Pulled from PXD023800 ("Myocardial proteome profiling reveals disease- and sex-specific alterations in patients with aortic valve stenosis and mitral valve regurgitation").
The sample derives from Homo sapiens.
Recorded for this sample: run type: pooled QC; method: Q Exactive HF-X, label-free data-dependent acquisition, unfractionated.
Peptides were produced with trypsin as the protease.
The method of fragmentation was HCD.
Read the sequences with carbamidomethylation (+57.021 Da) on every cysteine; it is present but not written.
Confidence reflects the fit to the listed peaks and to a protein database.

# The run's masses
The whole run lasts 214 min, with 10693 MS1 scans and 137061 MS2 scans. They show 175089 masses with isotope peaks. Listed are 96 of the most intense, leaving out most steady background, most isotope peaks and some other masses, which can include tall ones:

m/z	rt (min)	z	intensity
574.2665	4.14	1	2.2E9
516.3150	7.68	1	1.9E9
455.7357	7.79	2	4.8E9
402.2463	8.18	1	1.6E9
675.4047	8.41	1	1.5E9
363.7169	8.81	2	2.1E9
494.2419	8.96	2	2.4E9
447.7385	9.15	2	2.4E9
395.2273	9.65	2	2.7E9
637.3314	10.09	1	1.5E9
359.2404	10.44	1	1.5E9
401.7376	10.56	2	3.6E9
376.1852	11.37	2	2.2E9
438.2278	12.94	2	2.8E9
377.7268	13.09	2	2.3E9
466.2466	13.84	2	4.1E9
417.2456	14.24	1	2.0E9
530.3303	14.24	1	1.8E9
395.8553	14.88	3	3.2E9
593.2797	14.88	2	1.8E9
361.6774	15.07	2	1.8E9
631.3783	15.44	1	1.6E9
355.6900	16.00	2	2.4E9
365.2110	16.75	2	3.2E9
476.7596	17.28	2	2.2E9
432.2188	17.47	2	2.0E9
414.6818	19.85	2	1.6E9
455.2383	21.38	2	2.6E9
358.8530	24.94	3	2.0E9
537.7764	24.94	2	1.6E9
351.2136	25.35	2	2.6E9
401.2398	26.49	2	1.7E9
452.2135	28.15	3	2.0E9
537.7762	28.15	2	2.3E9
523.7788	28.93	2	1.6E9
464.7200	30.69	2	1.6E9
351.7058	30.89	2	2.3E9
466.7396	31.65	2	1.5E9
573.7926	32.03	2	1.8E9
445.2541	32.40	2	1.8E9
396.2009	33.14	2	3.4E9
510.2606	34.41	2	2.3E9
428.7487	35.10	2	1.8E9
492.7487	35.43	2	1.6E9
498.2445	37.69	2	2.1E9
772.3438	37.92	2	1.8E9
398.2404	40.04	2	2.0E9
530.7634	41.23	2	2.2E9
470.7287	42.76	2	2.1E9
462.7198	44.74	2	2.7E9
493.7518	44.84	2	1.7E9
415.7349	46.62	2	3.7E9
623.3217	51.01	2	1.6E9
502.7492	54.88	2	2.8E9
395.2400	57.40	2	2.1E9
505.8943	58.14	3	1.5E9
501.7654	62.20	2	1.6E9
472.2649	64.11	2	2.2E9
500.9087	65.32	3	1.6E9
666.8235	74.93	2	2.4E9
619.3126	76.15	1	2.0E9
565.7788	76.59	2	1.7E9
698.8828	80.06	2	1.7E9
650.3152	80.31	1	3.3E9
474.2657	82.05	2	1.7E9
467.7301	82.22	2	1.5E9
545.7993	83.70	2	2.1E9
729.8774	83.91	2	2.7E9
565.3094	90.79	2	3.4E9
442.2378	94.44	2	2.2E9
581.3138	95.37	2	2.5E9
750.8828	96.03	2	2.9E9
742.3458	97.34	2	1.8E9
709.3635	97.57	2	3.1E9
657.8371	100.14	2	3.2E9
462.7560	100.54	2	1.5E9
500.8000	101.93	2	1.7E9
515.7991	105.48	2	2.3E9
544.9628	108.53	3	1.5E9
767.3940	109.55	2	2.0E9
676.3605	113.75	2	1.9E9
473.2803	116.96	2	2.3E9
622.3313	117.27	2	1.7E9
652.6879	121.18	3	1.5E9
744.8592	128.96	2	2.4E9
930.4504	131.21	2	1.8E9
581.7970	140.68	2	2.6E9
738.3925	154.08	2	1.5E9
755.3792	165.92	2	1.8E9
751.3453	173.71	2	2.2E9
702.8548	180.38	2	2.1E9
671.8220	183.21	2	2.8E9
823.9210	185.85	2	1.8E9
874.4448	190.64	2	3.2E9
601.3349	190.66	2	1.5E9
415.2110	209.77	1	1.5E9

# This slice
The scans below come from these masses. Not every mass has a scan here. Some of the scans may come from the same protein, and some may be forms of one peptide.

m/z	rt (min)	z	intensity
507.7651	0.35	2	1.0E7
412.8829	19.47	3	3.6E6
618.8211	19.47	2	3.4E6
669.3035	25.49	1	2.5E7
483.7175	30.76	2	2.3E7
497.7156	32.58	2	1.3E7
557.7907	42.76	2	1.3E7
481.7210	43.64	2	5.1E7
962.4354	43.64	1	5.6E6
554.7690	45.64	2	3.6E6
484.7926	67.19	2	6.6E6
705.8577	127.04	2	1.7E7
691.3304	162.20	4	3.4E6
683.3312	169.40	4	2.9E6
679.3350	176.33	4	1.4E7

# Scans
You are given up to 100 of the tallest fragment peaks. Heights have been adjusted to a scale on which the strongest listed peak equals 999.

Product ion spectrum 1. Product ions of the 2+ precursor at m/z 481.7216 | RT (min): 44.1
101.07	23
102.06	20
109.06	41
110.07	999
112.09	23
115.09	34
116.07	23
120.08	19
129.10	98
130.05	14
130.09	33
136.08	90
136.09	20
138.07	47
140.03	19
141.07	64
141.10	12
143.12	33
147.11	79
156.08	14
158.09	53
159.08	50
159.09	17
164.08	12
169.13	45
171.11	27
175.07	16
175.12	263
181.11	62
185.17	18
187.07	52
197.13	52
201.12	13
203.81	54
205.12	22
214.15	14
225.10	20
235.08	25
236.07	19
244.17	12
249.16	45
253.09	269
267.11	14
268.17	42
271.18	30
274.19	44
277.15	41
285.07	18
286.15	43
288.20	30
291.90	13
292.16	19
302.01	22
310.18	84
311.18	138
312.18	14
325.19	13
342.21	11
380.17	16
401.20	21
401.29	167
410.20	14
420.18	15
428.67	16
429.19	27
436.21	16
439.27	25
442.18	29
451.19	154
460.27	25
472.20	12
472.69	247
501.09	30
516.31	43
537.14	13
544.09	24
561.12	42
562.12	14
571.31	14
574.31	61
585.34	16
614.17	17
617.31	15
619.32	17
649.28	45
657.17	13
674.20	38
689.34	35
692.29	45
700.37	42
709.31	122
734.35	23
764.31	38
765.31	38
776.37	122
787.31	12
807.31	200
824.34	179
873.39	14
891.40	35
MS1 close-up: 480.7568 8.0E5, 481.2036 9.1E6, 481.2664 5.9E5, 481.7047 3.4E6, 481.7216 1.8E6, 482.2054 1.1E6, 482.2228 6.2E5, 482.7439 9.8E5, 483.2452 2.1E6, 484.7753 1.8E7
Peaks accounted for:
ion	m/z
imm. R-17	112.09
y1-17	158.09
a2	159.08
imm. W	159.09
y1	175.12
b2	187.07
y2	274.19
y6-17^2	380.17
y3	460.27
y4	574.31
y5	689.34
y6	776.37
y7-18	873.39
y7	891.40
ID: ADSDNWVR
Assignment confidence: fairly high, 90%
From: Titin (TTN, Q8WZ42)

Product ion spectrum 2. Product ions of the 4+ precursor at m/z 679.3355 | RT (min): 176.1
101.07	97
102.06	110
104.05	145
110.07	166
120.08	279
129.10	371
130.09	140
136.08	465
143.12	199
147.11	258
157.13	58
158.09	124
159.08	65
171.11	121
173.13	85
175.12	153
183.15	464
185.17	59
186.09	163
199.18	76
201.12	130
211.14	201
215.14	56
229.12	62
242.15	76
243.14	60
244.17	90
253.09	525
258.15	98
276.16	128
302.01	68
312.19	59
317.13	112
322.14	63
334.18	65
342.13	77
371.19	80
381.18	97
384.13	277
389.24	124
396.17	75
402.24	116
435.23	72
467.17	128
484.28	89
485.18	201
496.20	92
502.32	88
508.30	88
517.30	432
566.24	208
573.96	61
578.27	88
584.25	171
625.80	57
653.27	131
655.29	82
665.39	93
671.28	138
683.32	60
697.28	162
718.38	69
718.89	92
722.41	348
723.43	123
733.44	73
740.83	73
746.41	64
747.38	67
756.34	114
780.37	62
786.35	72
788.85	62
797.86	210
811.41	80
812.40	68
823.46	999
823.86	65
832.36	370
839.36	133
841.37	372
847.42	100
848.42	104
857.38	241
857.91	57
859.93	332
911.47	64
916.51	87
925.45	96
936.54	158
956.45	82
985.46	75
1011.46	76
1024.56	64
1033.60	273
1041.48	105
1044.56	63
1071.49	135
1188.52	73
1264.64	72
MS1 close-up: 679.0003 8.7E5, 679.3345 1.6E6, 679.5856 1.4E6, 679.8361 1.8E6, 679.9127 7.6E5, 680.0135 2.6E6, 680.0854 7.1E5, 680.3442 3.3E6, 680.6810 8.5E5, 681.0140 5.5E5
Peaks accounted for:
ion	m/z
imm. E	102.06
imm. M	104.05
imm. H	110.07
y1-18	129.10
y1-17	130.09
imm. Y	136.08
y1	147.11
int(TG)	159.08
int(TV-28)	173.13
int(PI-28)	183.15
int(TV)	201.12
int(PI)	211.14
int(IT)	215.14
int(LE)	243.14
b2	253.09
y2-18	258.15
y2	276.16
int(PIT)	312.19
int(TGY)	322.14
int(GYL)	334.18
int(PPAD)	381.18
b3	384.13
y3	389.24
int(ITGY)	435.23
b4-18	467.17
b4	485.18
int(PPADD)	496.20
y4	502.32
y9-18^2	508.30
y9^2	517.30
b5-18	566.24
b5	584.25
b11^2	625.80
b6-18	653.27
y5	665.39
b6	671.28
b12^2	683.32
y6	722.41
b13^2	740.83
b15-18^2	788.85
b15^2	797.86
y7	823.46
b16-18^2	832.36
b7-18	839.36
b16^2	841.37
y8	936.54
b8	985.46
y9	1033.60
ID: DHMTVSWKPPADDGGSPITGYLLEK
Assignment confidence: high, 99%
From: Titin (TTN, Q8WZ42)

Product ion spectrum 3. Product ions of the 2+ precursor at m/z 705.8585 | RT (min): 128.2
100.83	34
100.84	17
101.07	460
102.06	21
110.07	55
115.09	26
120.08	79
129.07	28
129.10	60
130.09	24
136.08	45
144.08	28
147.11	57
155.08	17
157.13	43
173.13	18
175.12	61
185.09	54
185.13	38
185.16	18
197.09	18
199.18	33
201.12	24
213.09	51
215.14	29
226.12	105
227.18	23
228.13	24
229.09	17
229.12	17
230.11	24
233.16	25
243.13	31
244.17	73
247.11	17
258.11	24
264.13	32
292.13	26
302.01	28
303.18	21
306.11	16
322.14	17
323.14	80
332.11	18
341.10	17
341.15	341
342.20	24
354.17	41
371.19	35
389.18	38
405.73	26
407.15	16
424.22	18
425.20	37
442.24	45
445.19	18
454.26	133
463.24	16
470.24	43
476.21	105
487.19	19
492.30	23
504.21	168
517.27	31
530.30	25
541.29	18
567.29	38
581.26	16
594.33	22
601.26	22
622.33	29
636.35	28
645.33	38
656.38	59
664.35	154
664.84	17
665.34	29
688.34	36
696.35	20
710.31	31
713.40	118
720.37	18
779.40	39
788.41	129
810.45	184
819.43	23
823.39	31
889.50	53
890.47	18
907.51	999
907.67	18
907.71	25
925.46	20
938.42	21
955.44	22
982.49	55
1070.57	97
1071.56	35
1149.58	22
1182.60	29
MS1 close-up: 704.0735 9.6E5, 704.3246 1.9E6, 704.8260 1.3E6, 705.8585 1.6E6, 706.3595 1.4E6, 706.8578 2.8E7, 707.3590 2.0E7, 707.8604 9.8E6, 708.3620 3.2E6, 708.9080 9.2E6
Peaks accounted for:
ion	m/z
imm. Q	101.07
imm. F	120.08
y1-18	129.10
y1-17	130.09
imm. Y	136.08
y1	147.11
int(PG)	155.08
a2	185.09
b2	213.09
int(PQ)	226.12
y2	244.17
int(QY-28)	264.13
int(QY)	292.13
b3-18	323.14
b3	341.15
int(PQY)	389.18
y8^2	405.73
y9^2	454.26
a4	476.21
b4-17	487.19
b4	504.21
int(PPGPPA)	517.27
int(PGPPAF)	567.29
b5	601.26
y6	656.38
y7	713.40
y8	810.45
y9-17	890.47
y9	907.51
y10	1070.57
ID: DPQYPPGPPAFPK
Assignment confidence: high, 99%
From: Titin (TTN, Q8WZ42)

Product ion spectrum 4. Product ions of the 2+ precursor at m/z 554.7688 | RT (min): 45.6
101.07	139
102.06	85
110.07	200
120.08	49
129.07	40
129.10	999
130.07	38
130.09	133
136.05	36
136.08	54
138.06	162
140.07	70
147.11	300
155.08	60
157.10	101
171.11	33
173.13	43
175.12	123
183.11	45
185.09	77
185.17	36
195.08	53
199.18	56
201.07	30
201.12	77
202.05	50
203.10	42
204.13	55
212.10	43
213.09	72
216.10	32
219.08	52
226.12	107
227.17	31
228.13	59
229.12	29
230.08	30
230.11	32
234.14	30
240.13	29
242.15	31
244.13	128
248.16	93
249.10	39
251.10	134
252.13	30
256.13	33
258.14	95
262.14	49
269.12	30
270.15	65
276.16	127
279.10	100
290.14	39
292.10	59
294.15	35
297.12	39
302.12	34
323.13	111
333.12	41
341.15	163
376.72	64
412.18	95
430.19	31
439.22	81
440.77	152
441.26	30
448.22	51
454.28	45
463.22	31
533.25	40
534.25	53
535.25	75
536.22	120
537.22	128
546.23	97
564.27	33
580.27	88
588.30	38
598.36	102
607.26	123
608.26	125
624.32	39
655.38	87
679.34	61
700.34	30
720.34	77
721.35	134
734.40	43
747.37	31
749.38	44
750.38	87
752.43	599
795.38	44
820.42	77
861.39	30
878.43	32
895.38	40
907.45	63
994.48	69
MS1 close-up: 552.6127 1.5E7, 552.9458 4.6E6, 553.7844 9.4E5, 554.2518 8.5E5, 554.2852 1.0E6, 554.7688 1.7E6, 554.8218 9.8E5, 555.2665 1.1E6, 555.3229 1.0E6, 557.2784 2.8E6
Peaks accounted for:
ion	m/z
imm. Q	101.07
a1	102.06
y1-18	129.10
y1-17	130.09
y1	147.11
a2	203.10
b2-18	213.09
y2	248.16
b3-18	341.15
b4-18	412.18
b4	430.19
y3-18	448.22
y4	580.27
y5	679.34
y6	750.38
b7	861.39
y7	878.43
ID: ETQAVNW[Dioxidation]TK
Assignment confidence: fairly high, 90%
From: Titin (TTN, Q8WZ42)

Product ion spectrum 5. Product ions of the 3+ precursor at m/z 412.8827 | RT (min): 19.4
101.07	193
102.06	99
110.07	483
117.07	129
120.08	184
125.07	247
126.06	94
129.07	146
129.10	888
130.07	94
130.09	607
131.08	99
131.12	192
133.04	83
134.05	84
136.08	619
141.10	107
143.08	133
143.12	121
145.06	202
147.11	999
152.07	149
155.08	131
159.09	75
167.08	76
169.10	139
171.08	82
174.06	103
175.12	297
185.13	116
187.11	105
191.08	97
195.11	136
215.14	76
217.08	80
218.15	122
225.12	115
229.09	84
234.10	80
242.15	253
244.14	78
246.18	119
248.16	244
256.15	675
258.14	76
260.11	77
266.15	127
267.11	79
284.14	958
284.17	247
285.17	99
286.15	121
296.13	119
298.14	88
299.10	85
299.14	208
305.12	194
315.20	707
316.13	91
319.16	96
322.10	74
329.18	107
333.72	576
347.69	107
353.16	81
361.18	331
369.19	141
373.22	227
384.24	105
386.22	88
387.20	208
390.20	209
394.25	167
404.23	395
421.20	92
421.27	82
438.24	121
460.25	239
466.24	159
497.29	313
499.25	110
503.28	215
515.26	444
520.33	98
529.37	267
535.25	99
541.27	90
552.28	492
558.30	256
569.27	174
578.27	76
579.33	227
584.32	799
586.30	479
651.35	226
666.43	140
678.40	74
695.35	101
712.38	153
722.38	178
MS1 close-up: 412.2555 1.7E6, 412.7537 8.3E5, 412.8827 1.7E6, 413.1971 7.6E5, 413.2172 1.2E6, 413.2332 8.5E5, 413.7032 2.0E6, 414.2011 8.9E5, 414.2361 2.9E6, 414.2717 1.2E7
Peaks accounted for:
ion	m/z
imm. Q	101.07
imm. E	102.06
y1-18	129.10
y1-17	130.09
y1	147.11
imm. W	159.09
y2	248.16
b4^2	258.14
b2	286.15
b3-18	369.19
b3	387.20
y3	438.24
b4	515.26
y4-17	535.25
y4	552.28
a5	558.30
b5-17	569.27
b5	586.30
y5	651.35
y6	722.38
ID: RETQAVNW[Trp->Kynurenin]TK
Assignment confidence: fairly high, 90%
From: Titin (TTN, Q8WZ42)

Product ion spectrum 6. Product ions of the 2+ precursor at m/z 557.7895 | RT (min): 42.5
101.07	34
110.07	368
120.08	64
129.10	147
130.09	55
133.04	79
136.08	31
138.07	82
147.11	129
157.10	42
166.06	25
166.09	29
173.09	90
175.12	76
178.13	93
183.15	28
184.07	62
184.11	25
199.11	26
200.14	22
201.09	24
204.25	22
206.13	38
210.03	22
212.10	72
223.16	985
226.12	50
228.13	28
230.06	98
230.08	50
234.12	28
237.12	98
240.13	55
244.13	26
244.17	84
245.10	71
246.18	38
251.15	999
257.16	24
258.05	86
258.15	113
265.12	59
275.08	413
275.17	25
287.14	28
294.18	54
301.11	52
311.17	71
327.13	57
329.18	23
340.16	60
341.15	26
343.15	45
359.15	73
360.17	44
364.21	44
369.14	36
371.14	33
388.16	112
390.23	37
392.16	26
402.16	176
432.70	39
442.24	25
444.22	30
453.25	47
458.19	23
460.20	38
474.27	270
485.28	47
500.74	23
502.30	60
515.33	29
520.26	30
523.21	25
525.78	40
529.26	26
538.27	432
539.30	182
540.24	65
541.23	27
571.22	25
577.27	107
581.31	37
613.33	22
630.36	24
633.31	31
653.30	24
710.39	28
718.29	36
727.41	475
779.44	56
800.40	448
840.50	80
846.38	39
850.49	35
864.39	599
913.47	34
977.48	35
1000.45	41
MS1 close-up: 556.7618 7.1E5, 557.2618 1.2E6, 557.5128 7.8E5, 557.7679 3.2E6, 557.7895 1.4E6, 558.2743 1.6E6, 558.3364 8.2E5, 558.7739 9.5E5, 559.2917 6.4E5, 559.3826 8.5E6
Peaks accounted for:
ion	m/z
imm. Q	101.07
y1-18	129.10
y1-17	130.09
a1	133.04
y1	147.11
y2-18	257.16
b2-17	258.05
y2-17	258.15
b2	275.08
y2	275.17
a3	360.17
y6^2	364.21
b3-17	371.14
b3	388.16
y4	502.30
y5-17	613.33
y5	630.36
y6-17	710.39
y6	727.41
y7	840.50
ID: CNLPQNLQK
Assignment confidence: high, 99%
From: Titin (TTN, Q8WZ42)
Probable second peptide in the scan: HLPNDPM[Oxidation]FK (2+, m/z 557.77): b2 251.15, y2 294.18, y4 538.27, b5 577.27, y5 653.30, y7 864.39, y8 977.48

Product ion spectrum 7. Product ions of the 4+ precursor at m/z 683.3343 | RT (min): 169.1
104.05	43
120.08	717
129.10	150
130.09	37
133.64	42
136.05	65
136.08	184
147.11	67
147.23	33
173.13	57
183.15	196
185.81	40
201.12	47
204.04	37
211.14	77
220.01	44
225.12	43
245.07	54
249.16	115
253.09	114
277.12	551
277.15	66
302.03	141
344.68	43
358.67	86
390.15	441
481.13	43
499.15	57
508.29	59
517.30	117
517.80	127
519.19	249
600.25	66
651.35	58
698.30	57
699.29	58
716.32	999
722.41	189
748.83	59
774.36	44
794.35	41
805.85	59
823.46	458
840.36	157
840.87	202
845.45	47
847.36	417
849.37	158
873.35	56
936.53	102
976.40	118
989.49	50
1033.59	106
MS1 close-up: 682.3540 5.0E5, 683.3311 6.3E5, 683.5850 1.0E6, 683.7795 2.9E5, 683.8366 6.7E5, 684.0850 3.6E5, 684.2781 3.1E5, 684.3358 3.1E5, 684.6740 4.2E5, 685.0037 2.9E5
Compared with scan 2, the neutral mass is about 16.00 Da heavier. The peaks in common include that scan's b2, y1, y6, y7, y8, y9 and y9^2. Shifted by that mass, divided by the ion's charge: scan 2's b5 to 600.25, b13^2 to 748.83, b15^2 to 805.85, b16^2 to 849.37.
Peaks accounted for:
ion	m/z
imm. M	104.05
y1-18	129.10
y1-17	130.09
imm. Y	136.08
y1	147.11
b2	253.09
y9-18^2	508.29
y9^2	517.30
y9^2 M+1	517.80
b5	600.25
y6	722.41
b13^2	748.83
b15^2	805.85
y7	823.46
b16-18^2	840.36
b16^2	849.37
b7	873.35
y8	936.53
y9	1033.59
ID: DHM[Oxidation]TVSWKPPADDGGSPITGYLLEK
Assignment confidence: fairly high, 90%
From: Titin (TTN, Q8WZ42)

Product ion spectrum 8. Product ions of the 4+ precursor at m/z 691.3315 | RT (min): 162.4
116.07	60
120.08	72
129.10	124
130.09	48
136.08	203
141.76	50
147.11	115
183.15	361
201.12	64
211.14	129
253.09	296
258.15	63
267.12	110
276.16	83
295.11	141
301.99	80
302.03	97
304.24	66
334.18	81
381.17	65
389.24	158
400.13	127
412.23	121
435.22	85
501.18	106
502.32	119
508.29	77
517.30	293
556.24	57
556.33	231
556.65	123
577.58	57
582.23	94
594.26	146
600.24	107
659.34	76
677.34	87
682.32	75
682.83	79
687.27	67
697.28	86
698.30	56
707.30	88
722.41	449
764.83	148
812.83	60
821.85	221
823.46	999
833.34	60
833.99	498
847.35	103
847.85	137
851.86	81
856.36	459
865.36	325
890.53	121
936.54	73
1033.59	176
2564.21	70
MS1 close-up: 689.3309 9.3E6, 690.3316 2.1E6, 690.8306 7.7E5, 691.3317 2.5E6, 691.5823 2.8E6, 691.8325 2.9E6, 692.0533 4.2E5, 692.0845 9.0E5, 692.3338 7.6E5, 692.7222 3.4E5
Relative to scan 7, this peptide measures about 31.99 Da heavier. Recurring here: that scan's b2, b5, y1, y6, y7, y8, y9 and y9^2. Moved by the same mass, divided by the ion's charge: that scan's b13^2 to 764.83, b15^2 to 821.85, b16^2 to 865.36.
Peaks accounted for:
ion	m/z
y1-18	129.10
y1-17	130.09
imm. Y	136.08
y1	147.11
int(PI-28)	183.15
int(TV)	201.12
int(PI)	211.14
b2	253.09
y2-18	258.15
y2	276.16
int(GYL)	334.18
y3	389.24
b3	400.13
y7^2	412.23
int(ITGY)	435.22
b4	501.18
y4	502.32
y9-18^2	508.29
y9^2	517.30
b5-18	582.23
b5	600.24
b6	687.27
b12-18^2	698.30
b12^2	707.30
y6	722.41
b13^2	764.83
b15-18^2	812.83
b15^2	821.85
y7	823.46
b16-18^2	856.36
b16^2	865.36
y8	936.54
y9	1033.59
ID: DHM[Oxidation]TVSW[Dioxidation]KPPADDGGSPITGYLLEK
Assignment confidence: medium, 80%
From: Titin (TTN, Q8WZ42), if the peptide is right

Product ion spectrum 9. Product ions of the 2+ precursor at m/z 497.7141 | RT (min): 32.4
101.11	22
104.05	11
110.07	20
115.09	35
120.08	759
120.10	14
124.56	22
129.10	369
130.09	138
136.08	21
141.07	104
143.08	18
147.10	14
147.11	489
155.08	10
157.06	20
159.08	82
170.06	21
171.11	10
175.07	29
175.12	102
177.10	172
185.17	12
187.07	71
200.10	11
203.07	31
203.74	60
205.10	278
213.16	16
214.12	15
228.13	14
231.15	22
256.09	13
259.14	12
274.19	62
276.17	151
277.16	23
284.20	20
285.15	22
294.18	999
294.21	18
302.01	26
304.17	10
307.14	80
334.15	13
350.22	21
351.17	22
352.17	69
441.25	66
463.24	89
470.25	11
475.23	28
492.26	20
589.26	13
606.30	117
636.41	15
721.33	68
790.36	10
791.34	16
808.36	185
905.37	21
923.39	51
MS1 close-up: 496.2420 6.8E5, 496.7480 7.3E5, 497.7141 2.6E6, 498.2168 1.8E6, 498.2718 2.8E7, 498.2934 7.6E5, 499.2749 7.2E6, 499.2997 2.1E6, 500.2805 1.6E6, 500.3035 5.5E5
Relative to scan 1, this peptide measures about 31.98 Da heavier. Recurring here: that scan's b2, y1 and y2. Shifted by that mass: scan 1's y3 to 492.26, y4 to 606.30, y5 to 721.33, y6 to 808.36, y7 to 923.39.
Peaks accounted for:
ion	m/z
a2	159.08
y1	175.12
b2	187.07
b3-18	256.09
y2	274.19
y5-18^2	352.17
y3-17	475.23
y3	492.26
y4	606.30
y5	721.33
y6-17	791.34
y6	808.36
y7-18	905.37
y7	923.39
ID: ADSDNW[Dioxidation]VR
Assignment confidence: fairly high, 90%
From: Titin (TTN, Q8WZ42)

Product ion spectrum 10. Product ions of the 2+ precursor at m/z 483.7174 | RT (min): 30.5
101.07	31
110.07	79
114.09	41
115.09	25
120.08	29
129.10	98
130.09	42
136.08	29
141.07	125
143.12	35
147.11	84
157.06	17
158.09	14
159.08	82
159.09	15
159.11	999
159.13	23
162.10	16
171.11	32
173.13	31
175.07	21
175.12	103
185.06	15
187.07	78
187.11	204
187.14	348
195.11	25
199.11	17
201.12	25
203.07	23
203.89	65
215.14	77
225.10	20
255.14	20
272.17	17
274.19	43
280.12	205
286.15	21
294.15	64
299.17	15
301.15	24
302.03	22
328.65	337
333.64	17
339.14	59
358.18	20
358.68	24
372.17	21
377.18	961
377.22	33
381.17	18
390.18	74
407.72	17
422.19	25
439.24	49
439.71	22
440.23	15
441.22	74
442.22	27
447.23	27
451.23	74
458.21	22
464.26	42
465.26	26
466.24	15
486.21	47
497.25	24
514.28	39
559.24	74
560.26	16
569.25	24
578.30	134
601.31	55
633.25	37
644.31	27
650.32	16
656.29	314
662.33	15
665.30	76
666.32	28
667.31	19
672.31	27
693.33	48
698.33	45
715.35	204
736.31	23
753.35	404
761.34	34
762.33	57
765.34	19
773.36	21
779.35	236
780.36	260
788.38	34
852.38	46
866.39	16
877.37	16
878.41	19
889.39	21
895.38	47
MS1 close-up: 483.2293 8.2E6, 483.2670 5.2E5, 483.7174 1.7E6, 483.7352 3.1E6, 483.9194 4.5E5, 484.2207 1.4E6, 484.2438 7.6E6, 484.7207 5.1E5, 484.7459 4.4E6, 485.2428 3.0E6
Peaks accounted for:
ion	m/z
y1-17	158.09
a2	159.08
imm. W	159.09
y1	175.12
b2	187.07
y2	274.19
y3-17	447.23
y3	464.26
y4	578.30
y5	693.33
y6	780.36
y7-18	877.37
y7	895.38
ID: ADSDNW[Trp->Kynurenin]VR
Assignment confidence: low, 40%
From: Titin (TTN, Q8WZ42), if the peptide is right

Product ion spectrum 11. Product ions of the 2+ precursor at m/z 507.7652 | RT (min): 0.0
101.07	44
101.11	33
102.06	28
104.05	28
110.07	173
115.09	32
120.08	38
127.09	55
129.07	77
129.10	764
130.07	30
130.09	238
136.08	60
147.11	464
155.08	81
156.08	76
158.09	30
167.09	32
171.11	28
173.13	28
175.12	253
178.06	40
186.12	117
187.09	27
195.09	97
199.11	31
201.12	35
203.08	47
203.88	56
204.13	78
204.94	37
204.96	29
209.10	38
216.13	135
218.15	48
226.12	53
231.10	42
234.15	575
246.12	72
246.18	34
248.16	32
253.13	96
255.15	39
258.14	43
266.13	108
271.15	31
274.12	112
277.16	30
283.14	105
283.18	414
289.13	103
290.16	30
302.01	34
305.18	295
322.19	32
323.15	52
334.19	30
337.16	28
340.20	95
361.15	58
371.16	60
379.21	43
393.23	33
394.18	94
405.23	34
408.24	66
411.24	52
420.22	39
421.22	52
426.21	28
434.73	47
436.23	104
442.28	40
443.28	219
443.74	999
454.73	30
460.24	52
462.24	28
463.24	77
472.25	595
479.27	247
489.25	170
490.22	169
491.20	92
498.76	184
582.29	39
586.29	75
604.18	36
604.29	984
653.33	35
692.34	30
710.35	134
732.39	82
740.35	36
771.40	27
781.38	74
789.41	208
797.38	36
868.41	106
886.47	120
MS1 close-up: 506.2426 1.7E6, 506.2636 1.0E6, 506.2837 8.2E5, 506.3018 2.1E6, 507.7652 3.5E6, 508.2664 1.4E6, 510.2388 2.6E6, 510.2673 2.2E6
Peaks accounted for:
ion	m/z
a2	101.07
imm. K	101.11
int(GP-28)	127.09
b2	129.07
y1-18	129.10
y1-17	130.09
y1	147.11
int(GP)	155.08
int(GK)	186.12
y2-18	216.13
b3	226.12
y2	234.15
a4	255.15
b4	283.14
int(PGK)	283.18
y3	305.18
int(GPGK)	340.20
int(PSDA)	371.16
b5-18	393.23
b5	411.24
y9-18^2	434.73
y9^2	443.74
y10-18^2	463.24
y10^2	472.25
precursor-18^2	498.76
int(PGKPSD)	582.29
y6-18	586.29
y6	604.29
b8-18	692.34
b8	710.35
y7	732.39
y8-18	771.40
b9	781.38
y8	789.41
b10	868.41
y9	886.47
ID: AGPGKPSDASK
Assignment confidence: high, 99%
From: Titin (TTN, Q8WZ42)

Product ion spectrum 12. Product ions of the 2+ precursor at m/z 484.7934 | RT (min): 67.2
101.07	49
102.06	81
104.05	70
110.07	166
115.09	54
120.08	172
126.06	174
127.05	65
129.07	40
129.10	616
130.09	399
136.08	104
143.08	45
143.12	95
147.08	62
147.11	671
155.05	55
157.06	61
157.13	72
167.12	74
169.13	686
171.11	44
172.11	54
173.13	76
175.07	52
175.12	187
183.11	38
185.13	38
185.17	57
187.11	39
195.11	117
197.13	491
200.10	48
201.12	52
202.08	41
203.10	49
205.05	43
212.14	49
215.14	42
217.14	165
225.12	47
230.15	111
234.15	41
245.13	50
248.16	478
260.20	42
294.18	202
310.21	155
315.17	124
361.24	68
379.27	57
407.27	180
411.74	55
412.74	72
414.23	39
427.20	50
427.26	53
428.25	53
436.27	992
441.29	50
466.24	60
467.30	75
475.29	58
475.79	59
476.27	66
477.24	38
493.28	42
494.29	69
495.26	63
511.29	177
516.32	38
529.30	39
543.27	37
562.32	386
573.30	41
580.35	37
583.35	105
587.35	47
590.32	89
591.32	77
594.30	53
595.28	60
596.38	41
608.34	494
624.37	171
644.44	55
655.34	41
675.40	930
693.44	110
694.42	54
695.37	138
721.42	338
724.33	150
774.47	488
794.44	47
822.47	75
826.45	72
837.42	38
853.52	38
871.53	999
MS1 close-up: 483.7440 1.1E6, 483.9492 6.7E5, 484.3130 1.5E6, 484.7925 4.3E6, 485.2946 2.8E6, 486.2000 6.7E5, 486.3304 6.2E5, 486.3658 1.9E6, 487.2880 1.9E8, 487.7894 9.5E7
Peaks accounted for:
ion	m/z
y1-18	129.10
y1-17	130.09
y1	147.11
a2	167.12
int(PV-28)	169.13
int(IS-28)	173.13
int(IS-18)	183.11
b2	195.11
int(PV)	197.13
int(IS)	201.12
int(SN)	202.08
int(IT)	215.14
y2-18	230.15
y2	248.16
b3	294.18
int(PVI)	310.21
int(ISN)	315.17
y3	361.24
a4	379.27
b4	407.27
int(VISN)	414.23
y8-18^2	427.26
int(ISNI)	428.25
y8^2	436.27
y4	475.29
precursor-18^2	475.79
int(PVISN)	511.29
y5	562.32
a6	580.35
b6-18	590.32
b6-17	591.32
b6	608.34
int(PVISNI)	624.37
y6	675.40
b7	721.42
y7	774.47
b8	822.47
y8-18	853.52
y8	871.53
ID: PPVISNITK
Assignment confidence: high, 99%
From: Titin (TTN, Q8WZ42)

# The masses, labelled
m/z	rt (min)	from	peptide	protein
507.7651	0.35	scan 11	AGPGKPSDASK	TTN
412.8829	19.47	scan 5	RETQAVNW[Trp->Kynurenin]TK	TTN
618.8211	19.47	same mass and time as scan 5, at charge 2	RETQAVNW[Trp->Kynurenin]TK	TTN
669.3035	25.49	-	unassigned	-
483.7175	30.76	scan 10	ADSDNW[Trp->Kynurenin]VR (only a guess)	TTN, if the peptide is right
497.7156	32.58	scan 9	ADSDNW[Dioxidation]VR	TTN
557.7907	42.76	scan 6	CNLPQNLQK	TTN
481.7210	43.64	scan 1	ADSDNWVR	TTN
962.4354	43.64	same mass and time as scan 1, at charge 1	ADSDNWVR	TTN
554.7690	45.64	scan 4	ETQAVNW[Dioxidation]TK	TTN
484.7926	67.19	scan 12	PPVISNITK	TTN
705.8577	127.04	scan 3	DPQYPPGPPAFPK	TTN
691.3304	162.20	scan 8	DHM[Oxidation]TVSW[Dioxidation]KPPADDGGSPITGYLLEK (uncertain)	TTN, if the peptide is right
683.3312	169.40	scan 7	DHM[Oxidation]TVSWKPPADDGGSPITGYLLEK	TTN
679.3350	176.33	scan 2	DHMTVSWKPPADDGGSPITGYLLEK	TTN

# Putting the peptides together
- Scans 1, 2, 3, 4, 5, 6, 7, 9, 11 and 12: 8 peptides of Titin (TTN, Q8WZ42). These scans cover residues 20420-20463, 20495-20505, 20511-20523 and 20557-20573 of its 34350 residues. Scans 8 and 10 may belong here too.